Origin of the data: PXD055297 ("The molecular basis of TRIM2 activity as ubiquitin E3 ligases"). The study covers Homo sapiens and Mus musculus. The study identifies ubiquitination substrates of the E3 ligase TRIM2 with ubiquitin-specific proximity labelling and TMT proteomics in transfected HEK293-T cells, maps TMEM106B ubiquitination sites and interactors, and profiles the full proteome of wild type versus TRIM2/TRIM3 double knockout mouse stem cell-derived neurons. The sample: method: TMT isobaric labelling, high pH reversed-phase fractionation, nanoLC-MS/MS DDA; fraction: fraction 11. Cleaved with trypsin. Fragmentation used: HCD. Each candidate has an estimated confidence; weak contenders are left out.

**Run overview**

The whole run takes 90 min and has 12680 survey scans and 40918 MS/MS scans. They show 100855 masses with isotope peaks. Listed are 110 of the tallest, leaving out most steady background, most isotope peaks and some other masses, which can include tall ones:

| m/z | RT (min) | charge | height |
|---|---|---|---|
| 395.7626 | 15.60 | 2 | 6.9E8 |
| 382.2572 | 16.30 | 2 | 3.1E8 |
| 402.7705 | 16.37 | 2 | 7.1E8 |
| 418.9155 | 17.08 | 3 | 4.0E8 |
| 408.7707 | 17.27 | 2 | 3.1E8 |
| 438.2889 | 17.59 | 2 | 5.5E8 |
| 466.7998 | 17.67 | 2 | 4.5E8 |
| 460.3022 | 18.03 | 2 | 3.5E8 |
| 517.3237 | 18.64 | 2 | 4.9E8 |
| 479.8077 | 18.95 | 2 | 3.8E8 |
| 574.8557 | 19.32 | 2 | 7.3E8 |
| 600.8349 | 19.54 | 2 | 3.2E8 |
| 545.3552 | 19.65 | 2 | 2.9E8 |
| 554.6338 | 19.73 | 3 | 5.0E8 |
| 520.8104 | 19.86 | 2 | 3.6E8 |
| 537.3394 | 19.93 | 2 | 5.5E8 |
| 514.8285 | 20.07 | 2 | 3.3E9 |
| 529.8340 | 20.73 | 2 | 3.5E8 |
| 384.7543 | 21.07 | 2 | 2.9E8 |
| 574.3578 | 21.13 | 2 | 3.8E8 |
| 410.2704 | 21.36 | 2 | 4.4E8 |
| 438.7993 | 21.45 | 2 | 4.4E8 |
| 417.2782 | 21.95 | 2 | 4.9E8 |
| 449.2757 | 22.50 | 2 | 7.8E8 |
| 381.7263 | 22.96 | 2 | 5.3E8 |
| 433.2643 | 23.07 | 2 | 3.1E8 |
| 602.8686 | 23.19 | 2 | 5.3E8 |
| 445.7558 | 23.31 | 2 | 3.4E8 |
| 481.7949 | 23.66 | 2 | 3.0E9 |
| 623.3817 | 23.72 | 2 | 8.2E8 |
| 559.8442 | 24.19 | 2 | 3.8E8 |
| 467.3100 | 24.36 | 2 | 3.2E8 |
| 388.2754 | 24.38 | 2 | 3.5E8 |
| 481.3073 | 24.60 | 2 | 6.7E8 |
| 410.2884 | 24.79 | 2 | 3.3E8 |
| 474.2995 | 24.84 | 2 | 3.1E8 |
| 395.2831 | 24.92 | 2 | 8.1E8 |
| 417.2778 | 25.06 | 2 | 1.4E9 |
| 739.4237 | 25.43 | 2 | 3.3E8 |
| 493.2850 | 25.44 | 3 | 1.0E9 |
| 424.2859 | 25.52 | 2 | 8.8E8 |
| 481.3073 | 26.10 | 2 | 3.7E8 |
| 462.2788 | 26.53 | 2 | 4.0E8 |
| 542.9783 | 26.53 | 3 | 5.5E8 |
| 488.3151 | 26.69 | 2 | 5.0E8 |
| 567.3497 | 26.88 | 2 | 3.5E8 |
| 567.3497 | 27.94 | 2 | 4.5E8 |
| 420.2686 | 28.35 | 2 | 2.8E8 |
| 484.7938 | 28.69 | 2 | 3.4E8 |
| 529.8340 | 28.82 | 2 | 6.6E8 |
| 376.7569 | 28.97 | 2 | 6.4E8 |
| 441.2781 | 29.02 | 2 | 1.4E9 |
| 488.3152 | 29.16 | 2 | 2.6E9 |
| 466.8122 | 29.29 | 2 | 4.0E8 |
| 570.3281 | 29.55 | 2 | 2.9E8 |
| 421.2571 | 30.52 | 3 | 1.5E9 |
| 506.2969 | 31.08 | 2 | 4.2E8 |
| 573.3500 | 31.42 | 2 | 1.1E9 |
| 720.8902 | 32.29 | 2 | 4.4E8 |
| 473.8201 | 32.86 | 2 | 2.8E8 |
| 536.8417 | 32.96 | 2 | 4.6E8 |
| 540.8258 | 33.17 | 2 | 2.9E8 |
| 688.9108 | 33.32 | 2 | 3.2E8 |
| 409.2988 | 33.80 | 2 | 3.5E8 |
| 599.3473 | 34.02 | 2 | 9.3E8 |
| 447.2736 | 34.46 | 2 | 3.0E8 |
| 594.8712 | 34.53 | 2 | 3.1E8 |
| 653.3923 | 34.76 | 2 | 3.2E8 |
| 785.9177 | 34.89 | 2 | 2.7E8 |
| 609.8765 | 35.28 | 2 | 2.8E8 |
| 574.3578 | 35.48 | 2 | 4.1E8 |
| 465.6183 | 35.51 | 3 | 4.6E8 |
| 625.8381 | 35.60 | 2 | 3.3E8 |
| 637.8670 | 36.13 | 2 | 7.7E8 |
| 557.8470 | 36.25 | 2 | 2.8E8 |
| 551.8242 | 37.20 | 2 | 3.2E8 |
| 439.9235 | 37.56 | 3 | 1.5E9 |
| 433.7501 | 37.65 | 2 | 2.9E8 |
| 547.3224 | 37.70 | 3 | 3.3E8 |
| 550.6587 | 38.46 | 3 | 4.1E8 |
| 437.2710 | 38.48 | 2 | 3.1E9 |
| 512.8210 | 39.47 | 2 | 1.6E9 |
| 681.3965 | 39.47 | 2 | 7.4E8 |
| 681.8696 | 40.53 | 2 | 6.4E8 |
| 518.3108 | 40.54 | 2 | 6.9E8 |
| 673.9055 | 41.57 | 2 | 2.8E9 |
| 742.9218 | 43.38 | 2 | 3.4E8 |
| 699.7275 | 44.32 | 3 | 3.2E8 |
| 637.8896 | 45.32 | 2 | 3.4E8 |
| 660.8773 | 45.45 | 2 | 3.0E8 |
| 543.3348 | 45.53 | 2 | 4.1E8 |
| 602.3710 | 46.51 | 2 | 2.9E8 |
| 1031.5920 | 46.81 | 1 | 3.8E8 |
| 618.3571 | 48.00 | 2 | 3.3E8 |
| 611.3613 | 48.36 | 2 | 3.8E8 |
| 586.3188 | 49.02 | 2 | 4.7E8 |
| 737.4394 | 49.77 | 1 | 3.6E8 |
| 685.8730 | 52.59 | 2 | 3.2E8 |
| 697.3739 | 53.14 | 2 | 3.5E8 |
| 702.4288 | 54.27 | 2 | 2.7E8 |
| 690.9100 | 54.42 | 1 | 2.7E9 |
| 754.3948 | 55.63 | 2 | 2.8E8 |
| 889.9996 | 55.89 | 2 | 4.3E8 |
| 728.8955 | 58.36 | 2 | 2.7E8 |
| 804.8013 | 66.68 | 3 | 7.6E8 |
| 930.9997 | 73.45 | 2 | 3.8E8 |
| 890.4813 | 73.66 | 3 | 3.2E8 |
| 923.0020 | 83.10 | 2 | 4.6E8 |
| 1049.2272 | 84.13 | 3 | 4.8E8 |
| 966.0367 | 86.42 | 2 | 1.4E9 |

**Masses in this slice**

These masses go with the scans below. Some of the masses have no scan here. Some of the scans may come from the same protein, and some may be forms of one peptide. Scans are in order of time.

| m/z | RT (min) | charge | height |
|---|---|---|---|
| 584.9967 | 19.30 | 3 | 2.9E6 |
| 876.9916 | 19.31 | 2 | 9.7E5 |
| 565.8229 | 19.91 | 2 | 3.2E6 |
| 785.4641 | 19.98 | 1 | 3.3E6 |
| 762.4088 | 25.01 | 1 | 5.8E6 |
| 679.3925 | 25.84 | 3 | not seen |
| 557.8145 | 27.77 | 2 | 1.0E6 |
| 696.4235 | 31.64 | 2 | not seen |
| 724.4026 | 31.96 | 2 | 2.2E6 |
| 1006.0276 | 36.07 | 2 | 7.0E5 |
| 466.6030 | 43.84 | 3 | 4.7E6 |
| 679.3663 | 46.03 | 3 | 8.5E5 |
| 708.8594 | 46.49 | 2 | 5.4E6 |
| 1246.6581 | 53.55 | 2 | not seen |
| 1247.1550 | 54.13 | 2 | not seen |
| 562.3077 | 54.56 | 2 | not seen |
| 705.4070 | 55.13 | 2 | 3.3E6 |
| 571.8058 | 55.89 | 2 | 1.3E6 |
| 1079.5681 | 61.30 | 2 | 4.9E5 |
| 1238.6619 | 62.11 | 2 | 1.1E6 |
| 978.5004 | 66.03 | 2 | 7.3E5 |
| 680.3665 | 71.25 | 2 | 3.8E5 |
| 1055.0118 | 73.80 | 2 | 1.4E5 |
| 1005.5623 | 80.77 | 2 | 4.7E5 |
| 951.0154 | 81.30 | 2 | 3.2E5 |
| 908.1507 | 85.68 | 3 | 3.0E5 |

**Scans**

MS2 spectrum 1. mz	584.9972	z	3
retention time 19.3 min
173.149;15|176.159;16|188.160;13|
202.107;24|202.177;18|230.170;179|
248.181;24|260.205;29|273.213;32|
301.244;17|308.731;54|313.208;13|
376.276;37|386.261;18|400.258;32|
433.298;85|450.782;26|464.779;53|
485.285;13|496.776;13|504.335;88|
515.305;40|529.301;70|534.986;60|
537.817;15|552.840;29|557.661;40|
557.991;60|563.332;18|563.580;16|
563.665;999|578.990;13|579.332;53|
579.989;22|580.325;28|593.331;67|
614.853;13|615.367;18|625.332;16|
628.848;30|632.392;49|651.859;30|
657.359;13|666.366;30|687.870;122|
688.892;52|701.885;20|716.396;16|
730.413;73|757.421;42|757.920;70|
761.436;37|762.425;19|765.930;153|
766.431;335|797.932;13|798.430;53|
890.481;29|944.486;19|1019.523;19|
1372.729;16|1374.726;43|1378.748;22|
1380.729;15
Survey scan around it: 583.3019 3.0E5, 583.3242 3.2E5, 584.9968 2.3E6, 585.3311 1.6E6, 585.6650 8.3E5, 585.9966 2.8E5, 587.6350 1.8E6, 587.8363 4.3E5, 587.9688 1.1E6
Explained peaks: 230.170 = cleaved tag, 376.276 = y1, 433.298 = y2, 496.776 = b4^2+, 504.335 = y3, 563.665 = precursor-64^3+, 578.990 = precursor-18^3+, 615.367 = y4-17, 625.332 = b6^2+, 632.392 = y4, 688.892 = y8^2+, 761.436 = y5, 890.481 = y6, 1019.523 = y7
ID: (tmt)-M(ox)K(tmt)EEEQAGK(tmt)
How sure: 90%
From: RWD domain-containing protein 1 (Rwdd1, Q9CQK7)

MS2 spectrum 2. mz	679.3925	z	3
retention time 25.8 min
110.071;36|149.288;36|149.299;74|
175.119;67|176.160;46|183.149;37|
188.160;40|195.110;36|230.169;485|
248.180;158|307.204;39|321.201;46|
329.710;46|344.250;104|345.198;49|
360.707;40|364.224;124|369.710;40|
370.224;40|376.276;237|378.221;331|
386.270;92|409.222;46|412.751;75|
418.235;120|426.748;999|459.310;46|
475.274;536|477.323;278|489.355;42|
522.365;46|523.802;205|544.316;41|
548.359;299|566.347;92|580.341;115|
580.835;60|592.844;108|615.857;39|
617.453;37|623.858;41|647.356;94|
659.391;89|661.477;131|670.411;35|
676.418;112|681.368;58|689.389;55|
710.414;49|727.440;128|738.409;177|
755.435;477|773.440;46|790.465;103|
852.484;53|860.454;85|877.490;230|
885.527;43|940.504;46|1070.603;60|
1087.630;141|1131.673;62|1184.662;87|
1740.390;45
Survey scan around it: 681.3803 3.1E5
Explained peaks: 195.110 = int. PP, 230.169 = cleaved tag, 321.201 = b4^2+, 329.710 = y4-18^2+, 369.710 = b5-17^2+, 376.276 = y1, 378.221 = b5^2+, 386.270 = b1, 418.235 = b6-17^2+, 426.748 = b6^2+, 459.310 = y2-18, 475.274 = b7^2+, 477.323 = y2, 523.802 = b8^2+, 544.316 = y8^2+, 548.359 = y3, 580.341 = b9^2+, 592.844 = y9^2+, 623.858 = b10^2+, 659.391 = y4-17, 676.418 = y4, 689.389 = y11-18^2+, 727.440 = a5, 738.409 = b5-17, 755.435 = b5, 773.440 = y5-17, 790.465 = y5, 852.484 = b6, 877.490 = y6, 1070.603 = y8-17, 1087.630 = y8
ID: (tmt)-RPASNPPPISNQATK(tmt)
How sure: 99%
From: Lysine-specific demethylase 7A (Kdm7a, Q3UWM4)

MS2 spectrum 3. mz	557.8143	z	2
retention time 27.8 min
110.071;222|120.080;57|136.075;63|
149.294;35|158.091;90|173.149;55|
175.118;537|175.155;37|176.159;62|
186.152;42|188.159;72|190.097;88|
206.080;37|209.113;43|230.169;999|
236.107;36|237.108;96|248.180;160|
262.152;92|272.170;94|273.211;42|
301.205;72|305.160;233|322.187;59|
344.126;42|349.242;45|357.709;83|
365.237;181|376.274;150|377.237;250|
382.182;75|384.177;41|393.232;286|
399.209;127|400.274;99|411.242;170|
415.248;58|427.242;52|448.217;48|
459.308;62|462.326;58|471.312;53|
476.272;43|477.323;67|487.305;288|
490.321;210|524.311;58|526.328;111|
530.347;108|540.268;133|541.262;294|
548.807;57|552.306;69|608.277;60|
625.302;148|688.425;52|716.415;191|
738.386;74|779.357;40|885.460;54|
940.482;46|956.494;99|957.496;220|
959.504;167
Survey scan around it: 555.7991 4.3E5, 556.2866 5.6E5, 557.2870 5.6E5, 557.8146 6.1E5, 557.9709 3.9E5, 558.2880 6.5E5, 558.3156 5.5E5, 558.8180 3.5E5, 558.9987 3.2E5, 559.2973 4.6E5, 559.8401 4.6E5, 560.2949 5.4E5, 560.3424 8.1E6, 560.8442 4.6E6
Explained peaks: 110.071 = immonium H, 120.080 = immonium F, 158.091 = y1-17, 175.118 = y1, 230.169 = cleaved tag, 262.152 = y2, 349.242 = a1, 377.237 = b1, 382.182 = y3-17, 399.209 = y3, 427.242 = b5^2+, 462.326 = a2, 490.321 = b2, 548.807 = precursor-18^2+, 608.277 = y5-17, 625.302 = y5, 688.425 = a4, 716.415 = b4, 738.386 = y6
ID: (tmt)-FIPEHSR
How sure: 95%
From: EEF1A lysine methyltransferase 1 (Eef1akmt1, Q9CY45)

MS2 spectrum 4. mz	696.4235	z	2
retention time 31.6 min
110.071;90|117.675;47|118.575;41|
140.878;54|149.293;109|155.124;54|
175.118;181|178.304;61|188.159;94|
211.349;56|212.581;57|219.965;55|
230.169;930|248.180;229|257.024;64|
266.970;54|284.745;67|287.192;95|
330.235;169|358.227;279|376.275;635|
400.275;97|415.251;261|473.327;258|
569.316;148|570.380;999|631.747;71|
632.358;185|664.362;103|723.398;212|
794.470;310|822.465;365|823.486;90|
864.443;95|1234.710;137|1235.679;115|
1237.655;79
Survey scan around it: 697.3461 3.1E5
Explained peaks: 230.169 = cleaved tag, 330.235 = a1, 358.227 = b1, 376.275 = y1, 415.251 = b2, 473.327 = y2, 570.380 = y3, 723.398 = b6, 794.470 = a7, 822.465 = b7
ID: (tmt)-QGPGPGVPPK(tmt)
How sure: 99%
From: DNA polymerase delta catalytic subunit (Pold1, P52431)

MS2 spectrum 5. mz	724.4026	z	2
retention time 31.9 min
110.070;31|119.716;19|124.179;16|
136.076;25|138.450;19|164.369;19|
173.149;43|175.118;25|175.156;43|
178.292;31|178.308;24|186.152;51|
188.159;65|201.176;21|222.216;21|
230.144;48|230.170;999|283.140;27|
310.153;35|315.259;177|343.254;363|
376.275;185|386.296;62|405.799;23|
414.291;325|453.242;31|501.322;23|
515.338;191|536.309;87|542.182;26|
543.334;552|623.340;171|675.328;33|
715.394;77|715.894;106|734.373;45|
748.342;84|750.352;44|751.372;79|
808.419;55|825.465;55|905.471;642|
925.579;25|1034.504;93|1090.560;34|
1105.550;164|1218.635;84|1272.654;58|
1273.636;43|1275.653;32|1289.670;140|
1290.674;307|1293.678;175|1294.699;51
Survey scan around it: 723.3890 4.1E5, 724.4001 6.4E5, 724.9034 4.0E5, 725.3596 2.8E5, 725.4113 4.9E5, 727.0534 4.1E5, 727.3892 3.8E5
Explained peaks: 230.170 = cleaved tag, 283.140 = int. PGQ, 315.259 = a1, 343.254 = b1, 376.275 = y1, 386.296 = a2, 414.291 = b2, 453.242 = y6^2+, 515.338 = a3, 536.309 = y2, 543.334 = b3, 623.340 = y3, 715.394 = precursor-18^2+, 715.894 = precursor-17^2+, 734.373 = y4-17, 808.419 = y5, 825.465 = b6, 905.471 = y6, 1034.504 = y7, 1105.550 = y8
ID: (tmt)-LAEPGQSC(cam)K(tmt)
How sure: 99%
From: Alpha-1,6-mannosylglycoprotein 6-beta-N-acetylglucosaminyltransferase A (Mgat5, Q8R4G6)

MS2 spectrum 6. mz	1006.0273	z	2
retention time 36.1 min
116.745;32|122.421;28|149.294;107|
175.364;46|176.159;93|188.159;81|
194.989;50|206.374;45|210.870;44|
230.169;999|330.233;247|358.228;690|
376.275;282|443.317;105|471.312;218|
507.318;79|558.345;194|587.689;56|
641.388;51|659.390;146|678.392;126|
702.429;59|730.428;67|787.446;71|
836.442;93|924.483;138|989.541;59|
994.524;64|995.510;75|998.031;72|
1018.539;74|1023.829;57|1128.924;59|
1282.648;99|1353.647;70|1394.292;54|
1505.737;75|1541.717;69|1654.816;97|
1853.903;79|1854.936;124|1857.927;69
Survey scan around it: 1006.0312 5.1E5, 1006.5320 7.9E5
Explained peaks: 230.169 = cleaved tag, 330.233 = a1, 358.228 = b1, 376.275 = y1, 443.317 = a2, 471.312 = b2, 507.318 = y2, 558.345 = b3, 641.388 = b4-18, 659.390 = b4, 702.429 = a5, 730.428 = b5, 787.446 = b6, 836.442 = y6, 994.524 = y8
ID: (tmt)-QISTAGTEASGTGNMK(tmt)
How sure: 99%
From: Glycogen phosphorylase, liver form (Pygl, Q9ET01) (or a close relative)

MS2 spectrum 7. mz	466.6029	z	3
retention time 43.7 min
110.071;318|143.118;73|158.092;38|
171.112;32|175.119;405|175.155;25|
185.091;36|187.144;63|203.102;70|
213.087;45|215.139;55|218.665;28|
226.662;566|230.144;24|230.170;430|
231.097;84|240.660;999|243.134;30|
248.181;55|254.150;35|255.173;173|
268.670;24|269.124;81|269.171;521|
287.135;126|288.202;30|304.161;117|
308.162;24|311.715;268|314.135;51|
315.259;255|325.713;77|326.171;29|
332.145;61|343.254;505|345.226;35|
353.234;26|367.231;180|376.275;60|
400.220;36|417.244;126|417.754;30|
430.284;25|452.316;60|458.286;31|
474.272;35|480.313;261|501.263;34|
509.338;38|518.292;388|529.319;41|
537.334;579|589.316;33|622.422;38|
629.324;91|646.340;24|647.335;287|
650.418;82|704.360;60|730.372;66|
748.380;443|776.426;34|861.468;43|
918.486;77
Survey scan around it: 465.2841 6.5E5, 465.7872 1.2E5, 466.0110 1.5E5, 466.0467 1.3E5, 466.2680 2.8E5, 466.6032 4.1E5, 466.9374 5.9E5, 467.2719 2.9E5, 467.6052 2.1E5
Explained peaks: 110.071 = immonium H, 143.118 = int. GL-28, 158.092 = y1-17, 171.112 = int. GL, 175.119 = y1, 187.144 = int. LT-28, 203.102 = int. TE-28, 213.087 = int. TE-18, 215.139 = int. LT, 230.170 = cleaved tag, 231.097 = int. TE, 240.660 = b2^2+, 243.134 = int. IE, 269.171 = b3^2+, 287.135 = y2-17, 304.161 = y2, 314.135 = int. TET-18, 315.259 = a1, 325.713 = b4^2+, 332.145 = int. TET, 343.254 = b1, 367.231 = b5-18^2+, 400.220 = y3-17, 417.244 = y3, 452.316 = a2, 480.313 = b2, 501.263 = y4-17, 509.338 = a3, 518.292 = y4, 537.334 = b3, 622.422 = a4, 629.324 = y5-18, 647.335 = y5, 650.418 = b4, 730.372 = y6-18, 748.380 = y6, 861.468 = y7, 918.486 = y8
ID: (tmt)-IHGLTETIER
How sure: 99%
From: Cerebellar degeneration-related protein 2-like (Cdr2l, A2A6T1)

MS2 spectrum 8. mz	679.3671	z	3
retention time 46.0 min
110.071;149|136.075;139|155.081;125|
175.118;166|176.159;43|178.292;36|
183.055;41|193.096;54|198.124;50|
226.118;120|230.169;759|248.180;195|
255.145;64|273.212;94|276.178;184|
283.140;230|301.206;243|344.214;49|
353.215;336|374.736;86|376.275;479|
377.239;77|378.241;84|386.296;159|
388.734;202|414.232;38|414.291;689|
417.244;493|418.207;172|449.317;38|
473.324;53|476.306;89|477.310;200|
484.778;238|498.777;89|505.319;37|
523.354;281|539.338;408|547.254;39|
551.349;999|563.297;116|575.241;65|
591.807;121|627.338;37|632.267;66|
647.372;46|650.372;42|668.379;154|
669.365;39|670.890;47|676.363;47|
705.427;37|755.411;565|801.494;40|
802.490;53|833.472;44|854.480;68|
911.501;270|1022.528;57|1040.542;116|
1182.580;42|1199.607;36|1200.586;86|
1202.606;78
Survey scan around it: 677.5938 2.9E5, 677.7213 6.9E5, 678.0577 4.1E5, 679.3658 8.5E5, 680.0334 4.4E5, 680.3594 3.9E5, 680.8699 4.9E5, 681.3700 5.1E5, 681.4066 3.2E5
Explained peaks: 110.071 = immonium H, 136.075 = immonium Y, 155.081 = int. PG, 226.118 = int. PGA, 230.169 = cleaved tag, 273.212 = a1, 276.178 = b3^2+, 283.140 = int. PGAG, 301.206 = b1, 344.214 = b5-18^2+, 353.215 = b5^2+, 376.275 = y1, 386.296 = a2, 388.734 = b6^2+, 414.291 = b2, 417.244 = b7^2+, 498.777 = b8^2+, 523.354 = a3, 539.338 = y2, 551.349 = b3, 563.297 = b9^2+, 575.241 = int. PGAGYE, 591.807 = b10^2+, 650.372 = y3-18, 668.379 = y3, 705.427 = b5, 755.411 = y4, 854.480 = y5, 911.501 = y6, 1022.528 = y7-18, 1040.542 = y7
ID: (tmt)-AIHPGAGYEGVSEYK(tmt)
How sure: 99%
From: Dedicator of cytokinesis protein 5 (Dock5, B2RY04)

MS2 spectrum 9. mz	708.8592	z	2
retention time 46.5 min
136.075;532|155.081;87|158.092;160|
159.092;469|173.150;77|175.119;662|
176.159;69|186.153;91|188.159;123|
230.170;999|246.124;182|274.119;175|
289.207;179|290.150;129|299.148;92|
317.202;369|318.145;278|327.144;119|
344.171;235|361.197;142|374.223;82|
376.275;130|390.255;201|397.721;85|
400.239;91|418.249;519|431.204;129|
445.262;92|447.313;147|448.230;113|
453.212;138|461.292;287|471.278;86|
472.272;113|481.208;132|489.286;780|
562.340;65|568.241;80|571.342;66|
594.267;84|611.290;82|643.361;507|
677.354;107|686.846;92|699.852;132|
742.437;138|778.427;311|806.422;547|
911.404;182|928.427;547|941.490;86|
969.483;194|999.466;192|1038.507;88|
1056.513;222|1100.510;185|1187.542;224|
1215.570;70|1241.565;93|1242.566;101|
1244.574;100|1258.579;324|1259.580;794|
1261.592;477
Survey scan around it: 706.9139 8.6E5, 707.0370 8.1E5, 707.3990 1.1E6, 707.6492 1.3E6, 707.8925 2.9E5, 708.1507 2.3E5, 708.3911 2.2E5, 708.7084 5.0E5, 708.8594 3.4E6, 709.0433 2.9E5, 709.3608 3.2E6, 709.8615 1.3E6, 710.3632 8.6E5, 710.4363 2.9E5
Explained peaks: 136.075 = immonium Y, 155.081 = int. PG, 158.092 = y1-17, 159.092 = immonium W, 175.119 = y1, 230.170 = cleaved tag, 246.124 = int. SW-28, 274.119 = int. SW, 289.207 = a1, 317.202 = b1, 318.145 = int. PGY, 344.171 = y2-17, 361.197 = y2, 390.255 = a2, 400.239 = b2-18, 418.249 = b2, 431.204 = y3-17, 448.230 = y3, 461.292 = a3, 471.278 = b3-18, 481.208 = int. PGYY, 489.286 = b3, 568.241 = int. PGYYS, 594.267 = y4-17, 611.290 = y4, 643.361 = b5, 699.852 = precursor-18^2+, 778.427 = a6, 806.422 = b6, 911.404 = y7-17, 928.427 = y7, 941.490 = a7, 969.483 = b7, 999.466 = y8, 1038.507 = b8-18, 1056.513 = b8, 1100.510 = y9
ID: (tmt)-STAPGYYSWR
How sure: 99%
From: Caspase-3 (Casp3, P70677)

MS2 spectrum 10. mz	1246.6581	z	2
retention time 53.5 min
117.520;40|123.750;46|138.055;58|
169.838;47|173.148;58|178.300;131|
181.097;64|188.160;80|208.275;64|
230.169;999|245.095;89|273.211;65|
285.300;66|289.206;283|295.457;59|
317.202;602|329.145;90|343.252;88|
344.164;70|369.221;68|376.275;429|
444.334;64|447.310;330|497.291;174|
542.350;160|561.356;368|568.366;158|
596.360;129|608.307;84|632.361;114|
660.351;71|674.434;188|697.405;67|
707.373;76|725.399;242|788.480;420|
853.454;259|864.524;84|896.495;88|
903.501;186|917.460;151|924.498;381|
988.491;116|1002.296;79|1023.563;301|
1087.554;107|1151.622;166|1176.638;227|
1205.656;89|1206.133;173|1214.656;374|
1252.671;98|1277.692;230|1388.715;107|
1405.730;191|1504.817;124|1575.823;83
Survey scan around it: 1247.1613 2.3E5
Explained peaks: 230.169 = cleaved tag, 245.095 = int. PM(ox), 289.206 = a1, 317.202 = b1, 329.145 = int. EQA, 344.164 = int. PM(ox)V, 376.275 = y1, 447.310 = y2, 497.291 = b3-64, 561.356 = y3, 596.360 = b4-64, 632.361 = a4, 660.351 = b4, 674.434 = y4, 725.399 = b5-64, 788.480 = y5, 853.454 = b6-64, 903.501 = y6, 917.460 = b6, 924.498 = b7-64, 988.491 = b7, 1023.563 = b8-64, 1087.554 = b8, 1151.622 = b9-64, 1176.638 = y9, 1214.656 = precursor-64^2+, 1252.671 = b10-64, 1277.692 = y10, 1388.715 = y11-17, 1405.730 = y11, 1504.817 = y12, 1575.823 = y13
ID: (tmt)-SPM(ox)VEQAVQTSSVDNLNAK(tmt)
How sure: 99%
From: Protein LSM14 homolog B (Lsm14b, Q8CGC4)

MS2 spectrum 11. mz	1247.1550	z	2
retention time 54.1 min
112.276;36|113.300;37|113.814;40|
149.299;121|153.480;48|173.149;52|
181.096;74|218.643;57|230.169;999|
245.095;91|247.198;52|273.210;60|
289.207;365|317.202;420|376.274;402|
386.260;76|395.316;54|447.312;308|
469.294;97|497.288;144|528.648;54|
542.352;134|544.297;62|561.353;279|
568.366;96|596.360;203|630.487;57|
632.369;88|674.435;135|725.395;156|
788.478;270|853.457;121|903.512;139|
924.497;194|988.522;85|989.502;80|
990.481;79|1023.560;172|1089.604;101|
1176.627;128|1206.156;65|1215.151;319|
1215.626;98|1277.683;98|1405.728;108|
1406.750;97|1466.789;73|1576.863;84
Explained peaks: 230.169 = cleaved tag, 245.095 = int. PM(ox), 289.207 = a1, 317.202 = b1, 376.274 = y1, 386.260 = a2, 447.312 = y2, 497.288 = b3-64, 561.353 = y3, 596.360 = b4-64, 674.435 = y4, 725.395 = b5-64, 788.478 = y5, 853.457 = b6-64, 903.512 = y6, 924.497 = b7-64, 1023.560 = b8-64, 1089.604 = y8, 1176.627 = y9, 1215.626 = b9, 1277.683 = y10, 1405.728 = y11
ID: (tmt)-SPM(ox)VEQAVQTSSVDNLNAK(tmt) via the M+1 peak
How sure: 95%
From: Protein LSM14 homolog B (Lsm14b, Q8CGC4)

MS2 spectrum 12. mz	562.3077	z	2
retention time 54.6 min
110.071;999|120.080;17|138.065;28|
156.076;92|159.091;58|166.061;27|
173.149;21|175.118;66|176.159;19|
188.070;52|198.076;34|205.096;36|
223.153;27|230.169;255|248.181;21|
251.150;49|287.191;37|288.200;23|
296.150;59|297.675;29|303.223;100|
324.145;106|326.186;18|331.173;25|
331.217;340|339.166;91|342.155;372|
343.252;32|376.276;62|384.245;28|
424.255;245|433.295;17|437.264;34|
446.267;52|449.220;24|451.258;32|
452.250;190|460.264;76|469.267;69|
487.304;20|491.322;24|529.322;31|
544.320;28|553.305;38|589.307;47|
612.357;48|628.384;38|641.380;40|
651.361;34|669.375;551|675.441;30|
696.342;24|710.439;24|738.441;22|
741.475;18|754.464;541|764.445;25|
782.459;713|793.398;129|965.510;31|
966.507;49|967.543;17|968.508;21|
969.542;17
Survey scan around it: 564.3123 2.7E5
Explained peaks: 110.071 = immonium H, 159.091 = immonium W, 205.096 = y1, 223.153 = int. LH-28, 230.169 = cleaved tag, 251.150 = int. LH, 303.223 = a1, 324.145 = y2-18, 331.217 = b1, 339.166 = int. PPSG, 342.155 = y2, 451.258 = b7-18^2+, 452.250 = int. PPSGL, 460.264 = b7^2+, 553.305 = precursor-18^2+, 589.307 = int. PPSGLH, 612.357 = b4, 641.380 = a5, 651.361 = b5-18, 669.375 = b5, 696.342 = y6, 754.464 = a6, 764.445 = b6-18, 782.459 = b6, 793.398 = y7
ID: (tmt)-TPPSGLHW
How sure: 98%
From: Polymerase delta-interacting protein 2 (Poldip2, Q91VA6)

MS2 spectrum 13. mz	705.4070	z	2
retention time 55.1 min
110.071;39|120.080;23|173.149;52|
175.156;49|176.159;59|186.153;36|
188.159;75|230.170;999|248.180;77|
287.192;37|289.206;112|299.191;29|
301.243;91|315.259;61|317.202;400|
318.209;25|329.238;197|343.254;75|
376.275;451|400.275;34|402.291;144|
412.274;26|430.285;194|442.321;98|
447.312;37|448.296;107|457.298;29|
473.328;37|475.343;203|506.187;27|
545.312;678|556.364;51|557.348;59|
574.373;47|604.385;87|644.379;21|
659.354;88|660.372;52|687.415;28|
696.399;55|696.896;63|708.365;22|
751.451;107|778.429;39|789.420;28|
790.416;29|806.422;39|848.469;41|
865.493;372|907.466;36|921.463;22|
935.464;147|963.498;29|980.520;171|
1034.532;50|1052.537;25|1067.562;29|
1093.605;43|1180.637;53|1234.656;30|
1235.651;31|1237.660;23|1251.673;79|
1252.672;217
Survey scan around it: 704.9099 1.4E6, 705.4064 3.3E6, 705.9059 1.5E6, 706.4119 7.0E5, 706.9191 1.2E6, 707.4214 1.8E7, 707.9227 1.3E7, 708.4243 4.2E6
Explained peaks: 120.080 = immonium F, 230.170 = cleaved tag, 289.206 = a1, 317.202 = b1, 376.275 = y1, 402.291 = a2, 412.274 = b2-18, 430.285 = b2, 475.343 = y2, 506.187 = int. N(deam)NFE, 545.312 = b3, 604.385 = y3, 659.354 = b4, 696.399 = precursor-18^2+, 696.896 = precursor-17^2+, 751.451 = y4, 778.429 = a5, 806.422 = b5, 848.469 = y5-17, 865.493 = y5, 907.466 = a6, 935.464 = b6, 963.498 = y6-17, 980.520 = y6, 1034.532 = b7, 1093.605 = y7
ID: (tmt)-SIN(deam)NFEVK(tmt)
How sure: 99%
From: Caspase-3 (Casp3, P70677)

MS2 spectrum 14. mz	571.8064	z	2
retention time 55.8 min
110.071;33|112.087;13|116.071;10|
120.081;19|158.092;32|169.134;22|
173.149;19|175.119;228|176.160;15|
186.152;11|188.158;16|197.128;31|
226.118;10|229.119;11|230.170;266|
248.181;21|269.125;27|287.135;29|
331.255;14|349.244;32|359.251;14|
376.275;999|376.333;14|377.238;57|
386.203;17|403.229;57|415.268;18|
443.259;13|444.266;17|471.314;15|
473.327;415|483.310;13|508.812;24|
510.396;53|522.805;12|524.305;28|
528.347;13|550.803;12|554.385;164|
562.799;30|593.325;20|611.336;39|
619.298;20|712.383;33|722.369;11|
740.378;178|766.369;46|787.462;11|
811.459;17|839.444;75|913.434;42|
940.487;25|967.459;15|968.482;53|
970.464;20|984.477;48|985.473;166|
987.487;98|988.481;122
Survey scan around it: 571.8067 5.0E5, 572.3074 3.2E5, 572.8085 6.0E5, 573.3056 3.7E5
Explained peaks: 112.087 = immonium R-17, 120.081 = immonium F, 158.092 = y1-17, 175.119 = y1, 230.170 = cleaved tag, 287.135 = y2-17, 349.244 = a1, 377.238 = b1, 386.203 = y3-17, 403.229 = y3, 524.305 = b2, 562.799 = precursor-18^2+, 593.325 = b3-18, 611.336 = b3, 619.298 = y5, 712.383 = a4, 722.369 = b4-18, 740.378 = b4, 766.369 = y6, 839.444 = b5, 968.482 = b6
ID: (tmt)-FFSEVER
How sure: 99%
From: Proliferation-associated protein 2G4 (Pa2g4, P50580)

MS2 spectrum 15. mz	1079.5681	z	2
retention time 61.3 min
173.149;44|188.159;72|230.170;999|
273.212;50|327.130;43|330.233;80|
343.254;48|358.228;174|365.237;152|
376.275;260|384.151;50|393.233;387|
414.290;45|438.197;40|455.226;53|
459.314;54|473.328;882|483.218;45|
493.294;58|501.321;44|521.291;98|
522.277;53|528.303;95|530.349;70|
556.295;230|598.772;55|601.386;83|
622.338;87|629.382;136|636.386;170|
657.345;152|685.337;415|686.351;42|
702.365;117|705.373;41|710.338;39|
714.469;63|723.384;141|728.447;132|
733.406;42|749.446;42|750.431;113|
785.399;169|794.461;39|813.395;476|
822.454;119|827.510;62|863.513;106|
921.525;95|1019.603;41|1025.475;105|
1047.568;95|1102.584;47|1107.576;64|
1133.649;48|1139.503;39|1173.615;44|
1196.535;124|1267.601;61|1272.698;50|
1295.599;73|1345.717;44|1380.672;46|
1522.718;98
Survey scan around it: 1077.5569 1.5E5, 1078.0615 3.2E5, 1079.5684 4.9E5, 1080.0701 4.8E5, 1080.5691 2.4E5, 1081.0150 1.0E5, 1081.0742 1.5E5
Explained peaks: 230.170 = cleaved tag, 327.130 = int. PDN, 365.237 = a1, 376.275 = y1, 384.151 = int. PDNG, 393.233 = b1, 473.328 = y2, 483.218 = int. PDNGV, 528.303 = a2, 556.295 = b2, 636.386 = y3, 657.345 = a3, 685.337 = b3, 733.406 = y4-17, 750.431 = y4, 785.399 = a4, 813.395 = b4, 863.513 = y5, 1019.603 = y7, 1025.475 = b6, 1133.649 = y8, 1139.503 = b7, 1196.535 = b8, 1267.601 = a9, 1295.599 = b9, 1345.717 = y10, 1522.718 = b11
ID: (tmt)-YYEQPDNGVLNYPK(tmt)
How sure: 99%
From: Sodium/potassium-transporting ATPase subunit beta-2 (Atp1b2, P14231)

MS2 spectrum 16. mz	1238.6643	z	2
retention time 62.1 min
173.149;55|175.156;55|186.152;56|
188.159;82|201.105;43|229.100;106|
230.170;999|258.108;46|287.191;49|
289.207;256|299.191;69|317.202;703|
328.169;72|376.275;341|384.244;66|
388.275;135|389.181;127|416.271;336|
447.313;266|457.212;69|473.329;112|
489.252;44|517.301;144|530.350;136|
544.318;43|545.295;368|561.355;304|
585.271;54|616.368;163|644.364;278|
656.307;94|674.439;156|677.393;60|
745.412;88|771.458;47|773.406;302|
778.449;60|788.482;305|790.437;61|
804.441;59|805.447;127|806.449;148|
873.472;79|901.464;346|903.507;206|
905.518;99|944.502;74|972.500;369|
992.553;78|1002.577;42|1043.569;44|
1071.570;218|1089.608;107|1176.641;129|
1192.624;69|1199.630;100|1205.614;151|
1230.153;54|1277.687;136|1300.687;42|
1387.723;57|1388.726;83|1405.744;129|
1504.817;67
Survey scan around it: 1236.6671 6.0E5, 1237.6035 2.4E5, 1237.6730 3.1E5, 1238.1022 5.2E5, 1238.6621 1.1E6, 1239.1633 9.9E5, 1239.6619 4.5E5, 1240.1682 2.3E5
Compared with scan 10, the neutral mass is about 15.99 Da lighter. The peaks in common include that scan's y3, y4, y5, y6, y9, y10, y11 and y12. Moved by the same mass: that scan's b4 to 644.364, b6 to 901.464, b7 to 972.500, b8 to 1071.570.
Explained peaks: 201.105 = int. PM-28, 229.100 = int. PM, 230.170 = cleaved tag, 258.108 = int. EQ, 289.207 = a1, 317.202 = b1, 328.169 = int. PMV, 376.275 = y1, 447.313 = y2, 457.212 = int. PMVE, 517.301 = a3, 545.295 = b3, 561.355 = y3, 585.271 = int. PMVEQ, 616.368 = a4, 644.364 = b4, 656.307 = int. PMVEQA, 674.439 = y4, 745.412 = a5, 771.458 = y5-17, 773.406 = b5, 788.482 = y5, 873.472 = a6, 901.464 = b6, 903.507 = y6, 944.502 = a7, 972.500 = b7, 1002.577 = y7, 1043.569 = a8, 1071.570 = b8, 1089.608 = y8, 1176.641 = y9, 1199.630 = b9, 1230.153 = precursor-17^2+, 1277.687 = y10, 1300.687 = b10, 1388.726 = y11-17, 1405.744 = y11, 1504.817 = y12
ID: (tmt)-SPMVEQAVQTSSVDNLNAK(tmt)
How sure: 99%
From: Protein LSM14 homolog B (Lsm14b, Q8CGC4)

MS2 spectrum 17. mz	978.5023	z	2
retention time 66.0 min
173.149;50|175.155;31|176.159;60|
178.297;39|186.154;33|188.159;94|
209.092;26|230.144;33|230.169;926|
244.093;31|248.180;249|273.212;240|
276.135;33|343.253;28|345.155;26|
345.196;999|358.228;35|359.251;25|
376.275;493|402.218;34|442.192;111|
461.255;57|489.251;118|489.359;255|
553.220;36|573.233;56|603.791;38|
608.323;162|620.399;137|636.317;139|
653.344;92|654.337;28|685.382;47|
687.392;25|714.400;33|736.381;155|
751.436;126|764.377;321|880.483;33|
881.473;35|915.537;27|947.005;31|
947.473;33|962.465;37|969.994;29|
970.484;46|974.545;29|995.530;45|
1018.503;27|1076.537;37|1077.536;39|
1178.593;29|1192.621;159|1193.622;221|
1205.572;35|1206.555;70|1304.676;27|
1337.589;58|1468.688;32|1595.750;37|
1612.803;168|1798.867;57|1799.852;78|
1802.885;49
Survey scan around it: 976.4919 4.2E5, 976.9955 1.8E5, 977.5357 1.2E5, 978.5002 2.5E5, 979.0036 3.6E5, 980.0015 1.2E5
Explained peaks: 230.169 = cleaved tag, 244.093 = int. NE, 276.135 = int. FQ, 345.196 = b1, 359.251 = y1-17, 376.275 = y1, 402.218 = b2, 442.192 = int. PTNE, 461.255 = a3, 489.251 = b3, 489.359 = y2, 573.233 = int. PTNEM, 608.323 = a4, 620.399 = y3, 636.317 = b4, 736.381 = a5, 751.436 = y4, 764.377 = b5, 880.483 = y5, 969.994 = precursor-17^2+, 1192.621 = y8, 1193.622 = y8 isotope, 1205.572 = b9
ID: (tmt)-N(deam)GSFQPTNEMMLK(tmt)
How sure: 99%
From: Acyl-CoA-binding domain-containing protein 5 (Acbd5, Q5XG73)

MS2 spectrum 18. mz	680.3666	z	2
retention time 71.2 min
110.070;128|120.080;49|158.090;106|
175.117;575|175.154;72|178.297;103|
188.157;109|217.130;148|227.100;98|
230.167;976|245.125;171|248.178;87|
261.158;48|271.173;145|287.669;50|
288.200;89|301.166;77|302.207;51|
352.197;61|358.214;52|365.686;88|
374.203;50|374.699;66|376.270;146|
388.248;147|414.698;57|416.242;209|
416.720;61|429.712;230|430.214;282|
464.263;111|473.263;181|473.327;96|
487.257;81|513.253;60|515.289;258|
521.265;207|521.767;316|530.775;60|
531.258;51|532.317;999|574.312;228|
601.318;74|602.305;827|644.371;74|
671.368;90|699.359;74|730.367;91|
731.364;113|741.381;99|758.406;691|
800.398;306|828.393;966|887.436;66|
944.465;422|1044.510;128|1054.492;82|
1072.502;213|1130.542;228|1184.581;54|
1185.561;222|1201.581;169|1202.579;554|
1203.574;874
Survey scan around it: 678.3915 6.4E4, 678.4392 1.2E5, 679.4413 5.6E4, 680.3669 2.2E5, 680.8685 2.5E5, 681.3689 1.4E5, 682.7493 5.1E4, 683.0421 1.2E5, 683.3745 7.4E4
Explained peaks: 120.080 = immonium F, 158.090 = y1-17, 175.117 = y1, 217.130 = int. PF-28, 227.100 = int. EP, 230.167 = cleaved tag, 245.125 = int. PF, 261.158 = int. FL, 271.173 = y2-17, 288.200 = y2, 388.248 = a1, 416.242 = b1, 473.263 = b2, 515.289 = y4-17, 532.317 = y4, 574.312 = a3, 602.305 = b3, 699.359 = b4, 741.381 = y6-17, 758.406 = y6, 800.398 = a5, 828.393 = b5, 887.436 = y7, 944.465 = y8, 1054.492 = b7-18, 1072.502 = b7
ID: (tmt)-WGEPEPFLR
How sure: 99%
From: DNA polymerase delta catalytic subunit (Pold1, P52431)

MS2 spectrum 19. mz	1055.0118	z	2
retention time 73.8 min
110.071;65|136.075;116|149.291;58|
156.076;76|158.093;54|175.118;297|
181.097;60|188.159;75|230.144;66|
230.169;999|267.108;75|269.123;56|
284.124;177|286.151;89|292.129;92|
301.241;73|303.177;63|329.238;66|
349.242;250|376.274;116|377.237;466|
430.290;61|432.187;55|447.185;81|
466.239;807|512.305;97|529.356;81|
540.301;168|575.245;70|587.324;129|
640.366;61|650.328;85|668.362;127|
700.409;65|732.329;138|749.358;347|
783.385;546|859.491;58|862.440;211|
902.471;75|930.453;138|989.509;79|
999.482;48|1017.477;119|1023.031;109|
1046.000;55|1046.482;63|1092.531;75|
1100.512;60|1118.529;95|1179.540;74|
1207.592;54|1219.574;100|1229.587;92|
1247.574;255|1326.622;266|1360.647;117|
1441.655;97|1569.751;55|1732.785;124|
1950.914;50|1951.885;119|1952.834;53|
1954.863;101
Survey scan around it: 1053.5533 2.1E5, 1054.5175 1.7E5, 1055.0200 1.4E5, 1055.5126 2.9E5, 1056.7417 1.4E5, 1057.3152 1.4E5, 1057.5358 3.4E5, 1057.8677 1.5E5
Explained peaks: none made
ID: none found

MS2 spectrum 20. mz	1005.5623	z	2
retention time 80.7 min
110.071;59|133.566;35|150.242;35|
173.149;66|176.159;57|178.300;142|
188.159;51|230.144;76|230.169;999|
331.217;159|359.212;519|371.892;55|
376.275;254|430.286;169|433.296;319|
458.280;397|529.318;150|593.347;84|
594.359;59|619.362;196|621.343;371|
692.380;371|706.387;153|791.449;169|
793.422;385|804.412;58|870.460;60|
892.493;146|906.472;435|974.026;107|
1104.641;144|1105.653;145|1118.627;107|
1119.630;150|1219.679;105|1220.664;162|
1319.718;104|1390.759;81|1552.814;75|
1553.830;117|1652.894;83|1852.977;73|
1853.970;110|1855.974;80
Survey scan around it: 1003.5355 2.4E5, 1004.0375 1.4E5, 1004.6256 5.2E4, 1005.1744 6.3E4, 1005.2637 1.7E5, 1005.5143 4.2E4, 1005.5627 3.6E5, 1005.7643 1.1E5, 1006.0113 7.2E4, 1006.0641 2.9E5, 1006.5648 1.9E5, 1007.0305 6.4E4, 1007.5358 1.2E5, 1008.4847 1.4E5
Explained peaks: 230.169 = cleaved tag, 331.217 = a1, 359.212 = b1, 376.275 = y1, 430.286 = a2, 433.296 = y2, 458.280 = b2, 593.347 = a3, 619.362 = y4, 621.343 = b3, 692.380 = b4, 706.387 = y5, 791.449 = b5, 793.422 = y6, 892.493 = y7, 906.472 = b6, 1104.641 = y9, 1105.653 = y9 isotope, 1118.627 = b8, 1219.679 = y10
ID: (tmt)-EVYAVDVLVSSGEGK(tmt)
How sure: 99%
From: Proliferation-associated protein 2G4 (Pa2g4, P50580)

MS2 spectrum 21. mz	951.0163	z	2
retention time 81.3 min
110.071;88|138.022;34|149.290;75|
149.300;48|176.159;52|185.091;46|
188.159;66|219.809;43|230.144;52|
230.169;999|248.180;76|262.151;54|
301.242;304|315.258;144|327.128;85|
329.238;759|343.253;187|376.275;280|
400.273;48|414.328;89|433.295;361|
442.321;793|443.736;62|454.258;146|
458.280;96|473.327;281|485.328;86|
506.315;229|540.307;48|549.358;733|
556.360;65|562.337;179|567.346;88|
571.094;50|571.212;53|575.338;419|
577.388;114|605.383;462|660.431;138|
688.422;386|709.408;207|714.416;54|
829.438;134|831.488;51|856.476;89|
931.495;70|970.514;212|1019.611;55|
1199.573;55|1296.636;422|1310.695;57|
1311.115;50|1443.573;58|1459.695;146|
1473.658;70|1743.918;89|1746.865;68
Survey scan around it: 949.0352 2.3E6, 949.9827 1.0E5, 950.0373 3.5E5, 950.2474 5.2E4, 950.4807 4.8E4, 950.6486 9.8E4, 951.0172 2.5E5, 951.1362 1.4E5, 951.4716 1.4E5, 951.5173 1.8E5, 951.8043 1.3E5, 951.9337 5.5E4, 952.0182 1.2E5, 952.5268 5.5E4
Explained peaks: 230.169 = cleaved tag, 301.242 = a1, 327.128 = int. PND, 329.238 = b1, 376.275 = y1, 414.328 = a2, 433.295 = y2, 442.321 = b2, 562.337 = y3, 577.388 = a3, 605.383 = b3, 709.408 = y4, 856.476 = y5, 970.514 = y6, 1199.573 = y8, 1296.636 = y9, 1459.695 = y10
ID: (tmt)-VLYPNDNFFEGK(tmt)
How sure: 99%
From: Glycogen phosphorylase, liver form (Pygl, Q9ET01) (or a close relative)

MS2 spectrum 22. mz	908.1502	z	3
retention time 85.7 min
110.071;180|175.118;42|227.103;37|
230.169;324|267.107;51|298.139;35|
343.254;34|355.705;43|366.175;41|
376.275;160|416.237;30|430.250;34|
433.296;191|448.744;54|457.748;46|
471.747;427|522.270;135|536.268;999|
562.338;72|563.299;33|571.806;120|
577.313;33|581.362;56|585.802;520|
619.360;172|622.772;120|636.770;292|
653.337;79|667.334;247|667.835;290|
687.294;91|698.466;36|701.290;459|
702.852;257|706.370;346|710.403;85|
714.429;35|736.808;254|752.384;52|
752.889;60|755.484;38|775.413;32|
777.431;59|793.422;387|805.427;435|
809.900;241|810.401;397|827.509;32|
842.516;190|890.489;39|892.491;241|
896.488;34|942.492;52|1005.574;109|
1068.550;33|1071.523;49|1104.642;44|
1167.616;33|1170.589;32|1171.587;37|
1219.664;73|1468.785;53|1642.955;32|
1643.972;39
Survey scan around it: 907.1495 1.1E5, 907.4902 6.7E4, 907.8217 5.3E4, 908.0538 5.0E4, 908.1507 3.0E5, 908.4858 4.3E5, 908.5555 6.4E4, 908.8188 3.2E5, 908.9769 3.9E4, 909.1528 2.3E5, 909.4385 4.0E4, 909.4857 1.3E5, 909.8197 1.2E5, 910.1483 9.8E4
Against scan 20, this peptide measures about 712.32 Da heavier. Shared peaks include scan 20's y1, y2, y4, y6, y7, y9 and y10. Moved by the same mass: scan 20's b1 to 1071.523 (b7 here), b2 to 1170.589 (b8 here).
Explained peaks: 110.071 = immonium H, 230.169 = cleaved tag, 267.107 = int. HE, 366.175 = int. EVH, 376.275 = y1, 430.250 = b2, 433.296 = y2, 471.747 = b6^2+, 536.268 = b7^2+, 562.338 = y3, 577.313 = b3, 585.802 = b8^2+, 619.360 = y4, 667.334 = b9^2+, 667.835 = b9^2+ isotope, 702.852 = b10^2+, 752.384 = b11^2+, 752.889 = b11^2+ isotope, 775.413 = y6-18, 777.431 = a5, 793.422 = y6, 805.427 = b5, 809.900 = b12^2+, 810.401 = b12^2+ isotope, 892.491 = y7, 942.492 = b6, 1005.574 = y8, 1071.523 = b7, 1104.642 = y9, 1170.589 = b8, 1171.587 = b8 isotope, 1219.664 = y10
ID: (tmt)-AEFEVHEVYAVDVLVSSGEGK(tmt)
How sure: 99%
From: Proliferation-associated protein 2G4 (Pa2g4, P50580)

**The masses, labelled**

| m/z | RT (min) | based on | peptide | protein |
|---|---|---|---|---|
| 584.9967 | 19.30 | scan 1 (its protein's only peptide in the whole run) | (tmt)-M(ox)K(tmt)EEEQAGK(tmt) | Rwdd1 (rests on one peptide) |
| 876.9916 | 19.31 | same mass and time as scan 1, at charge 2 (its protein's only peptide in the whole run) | (tmt)-M(ox)K(tmt)EEEQAGK(tmt) | Rwdd1 (rests on one peptide) |
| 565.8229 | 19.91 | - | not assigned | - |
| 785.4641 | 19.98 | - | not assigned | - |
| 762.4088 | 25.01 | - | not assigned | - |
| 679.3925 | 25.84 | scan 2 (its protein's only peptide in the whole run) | (tmt)-RPASNPPPISNQATK(tmt) | Kdm7a (rests on one peptide) |
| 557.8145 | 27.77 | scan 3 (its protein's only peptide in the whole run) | (tmt)-FIPEHSR | Eef1akmt1 (rests on one peptide) |
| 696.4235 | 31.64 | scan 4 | (tmt)-QGPGPGVPPK(tmt) | Pold1 |
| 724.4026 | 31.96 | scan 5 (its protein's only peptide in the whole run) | (tmt)-LAEPGQSC(cam)K(tmt) | Mgat5 (rests on one peptide) |
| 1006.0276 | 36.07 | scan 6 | (tmt)-QISTAGTEASGTGNMK(tmt) | Pygl (or a close relative) |
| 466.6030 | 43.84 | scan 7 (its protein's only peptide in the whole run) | (tmt)-IHGLTETIER | Cdr2l (rests on one peptide) |
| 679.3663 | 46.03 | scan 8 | (tmt)-AIHPGAGYEGVSEYK(tmt) | Dock5 |
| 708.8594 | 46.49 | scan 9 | (tmt)-STAPGYYSWR | Casp3 |
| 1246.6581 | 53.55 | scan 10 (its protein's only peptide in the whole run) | (tmt)-SPM(ox)VEQAVQTSSVDNLNAK(tmt) | Lsm14b (rests on one peptide) |
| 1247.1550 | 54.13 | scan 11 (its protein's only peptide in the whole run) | (tmt)-SPM(ox)VEQAVQTSSVDNLNAK(tmt) via the M+1 peak | Lsm14b (rests on one peptide) |
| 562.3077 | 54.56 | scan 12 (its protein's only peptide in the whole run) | (tmt)-TPPSGLHW | Poldip2 (rests on one peptide) |
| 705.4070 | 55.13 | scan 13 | (tmt)-SIN(deam)NFEVK(tmt) | Casp3 |
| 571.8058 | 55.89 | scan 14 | (tmt)-FFSEVER | Pa2g4 |
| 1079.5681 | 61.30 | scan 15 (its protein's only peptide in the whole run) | (tmt)-YYEQPDNGVLNYPK(tmt) | Atp1b2 (rests on one peptide) |
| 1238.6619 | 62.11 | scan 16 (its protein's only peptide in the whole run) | (tmt)-SPMVEQAVQTSSVDNLNAK(tmt) | Lsm14b (rests on one peptide) |
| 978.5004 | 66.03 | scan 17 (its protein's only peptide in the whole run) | (tmt)-N(deam)GSFQPTNEMMLK(tmt) | Acbd5 (rests on one peptide) |
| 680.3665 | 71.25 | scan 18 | (tmt)-WGEPEPFLR | Pold1 |
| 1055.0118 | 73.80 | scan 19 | not assigned | - |
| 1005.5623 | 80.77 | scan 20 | (tmt)-EVYAVDVLVSSGEGK(tmt) | Pa2g4 |
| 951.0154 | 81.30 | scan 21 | (tmt)-VLYPNDNFFEGK(tmt) | Pygl (or a close relative) |
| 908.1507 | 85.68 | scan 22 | (tmt)-AEFEVHEVYAVDVLVSSGEGK(tmt) | Pa2g4 |

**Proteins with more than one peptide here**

- Scans 4 and 18: 2 peptides of DNA polymerase delta catalytic subunit (Pold1, P52431). These scans cover residues 7-16 and 342-350 of its 1105 residues.
- Scans 6 and 21: 2 peptides of Glycogen phosphorylase, liver form (Pygl, Q9ET01). These scans cover residues 279-290 and 666-681 of its 850 residues. Each could also come from a close relative.
- Scans 9 and 13: 2 peptides of Caspase-3 (Casp3, P70677). These scans cover residues 12-19 and 198-207 of its 277 residues.
- Scans 14, 20 and 22: 3 peptides of Proliferation-associated protein 2G4 (Pa2g4, P50580). These scans cover residues 216-236 and 265-271 of its 394 residues.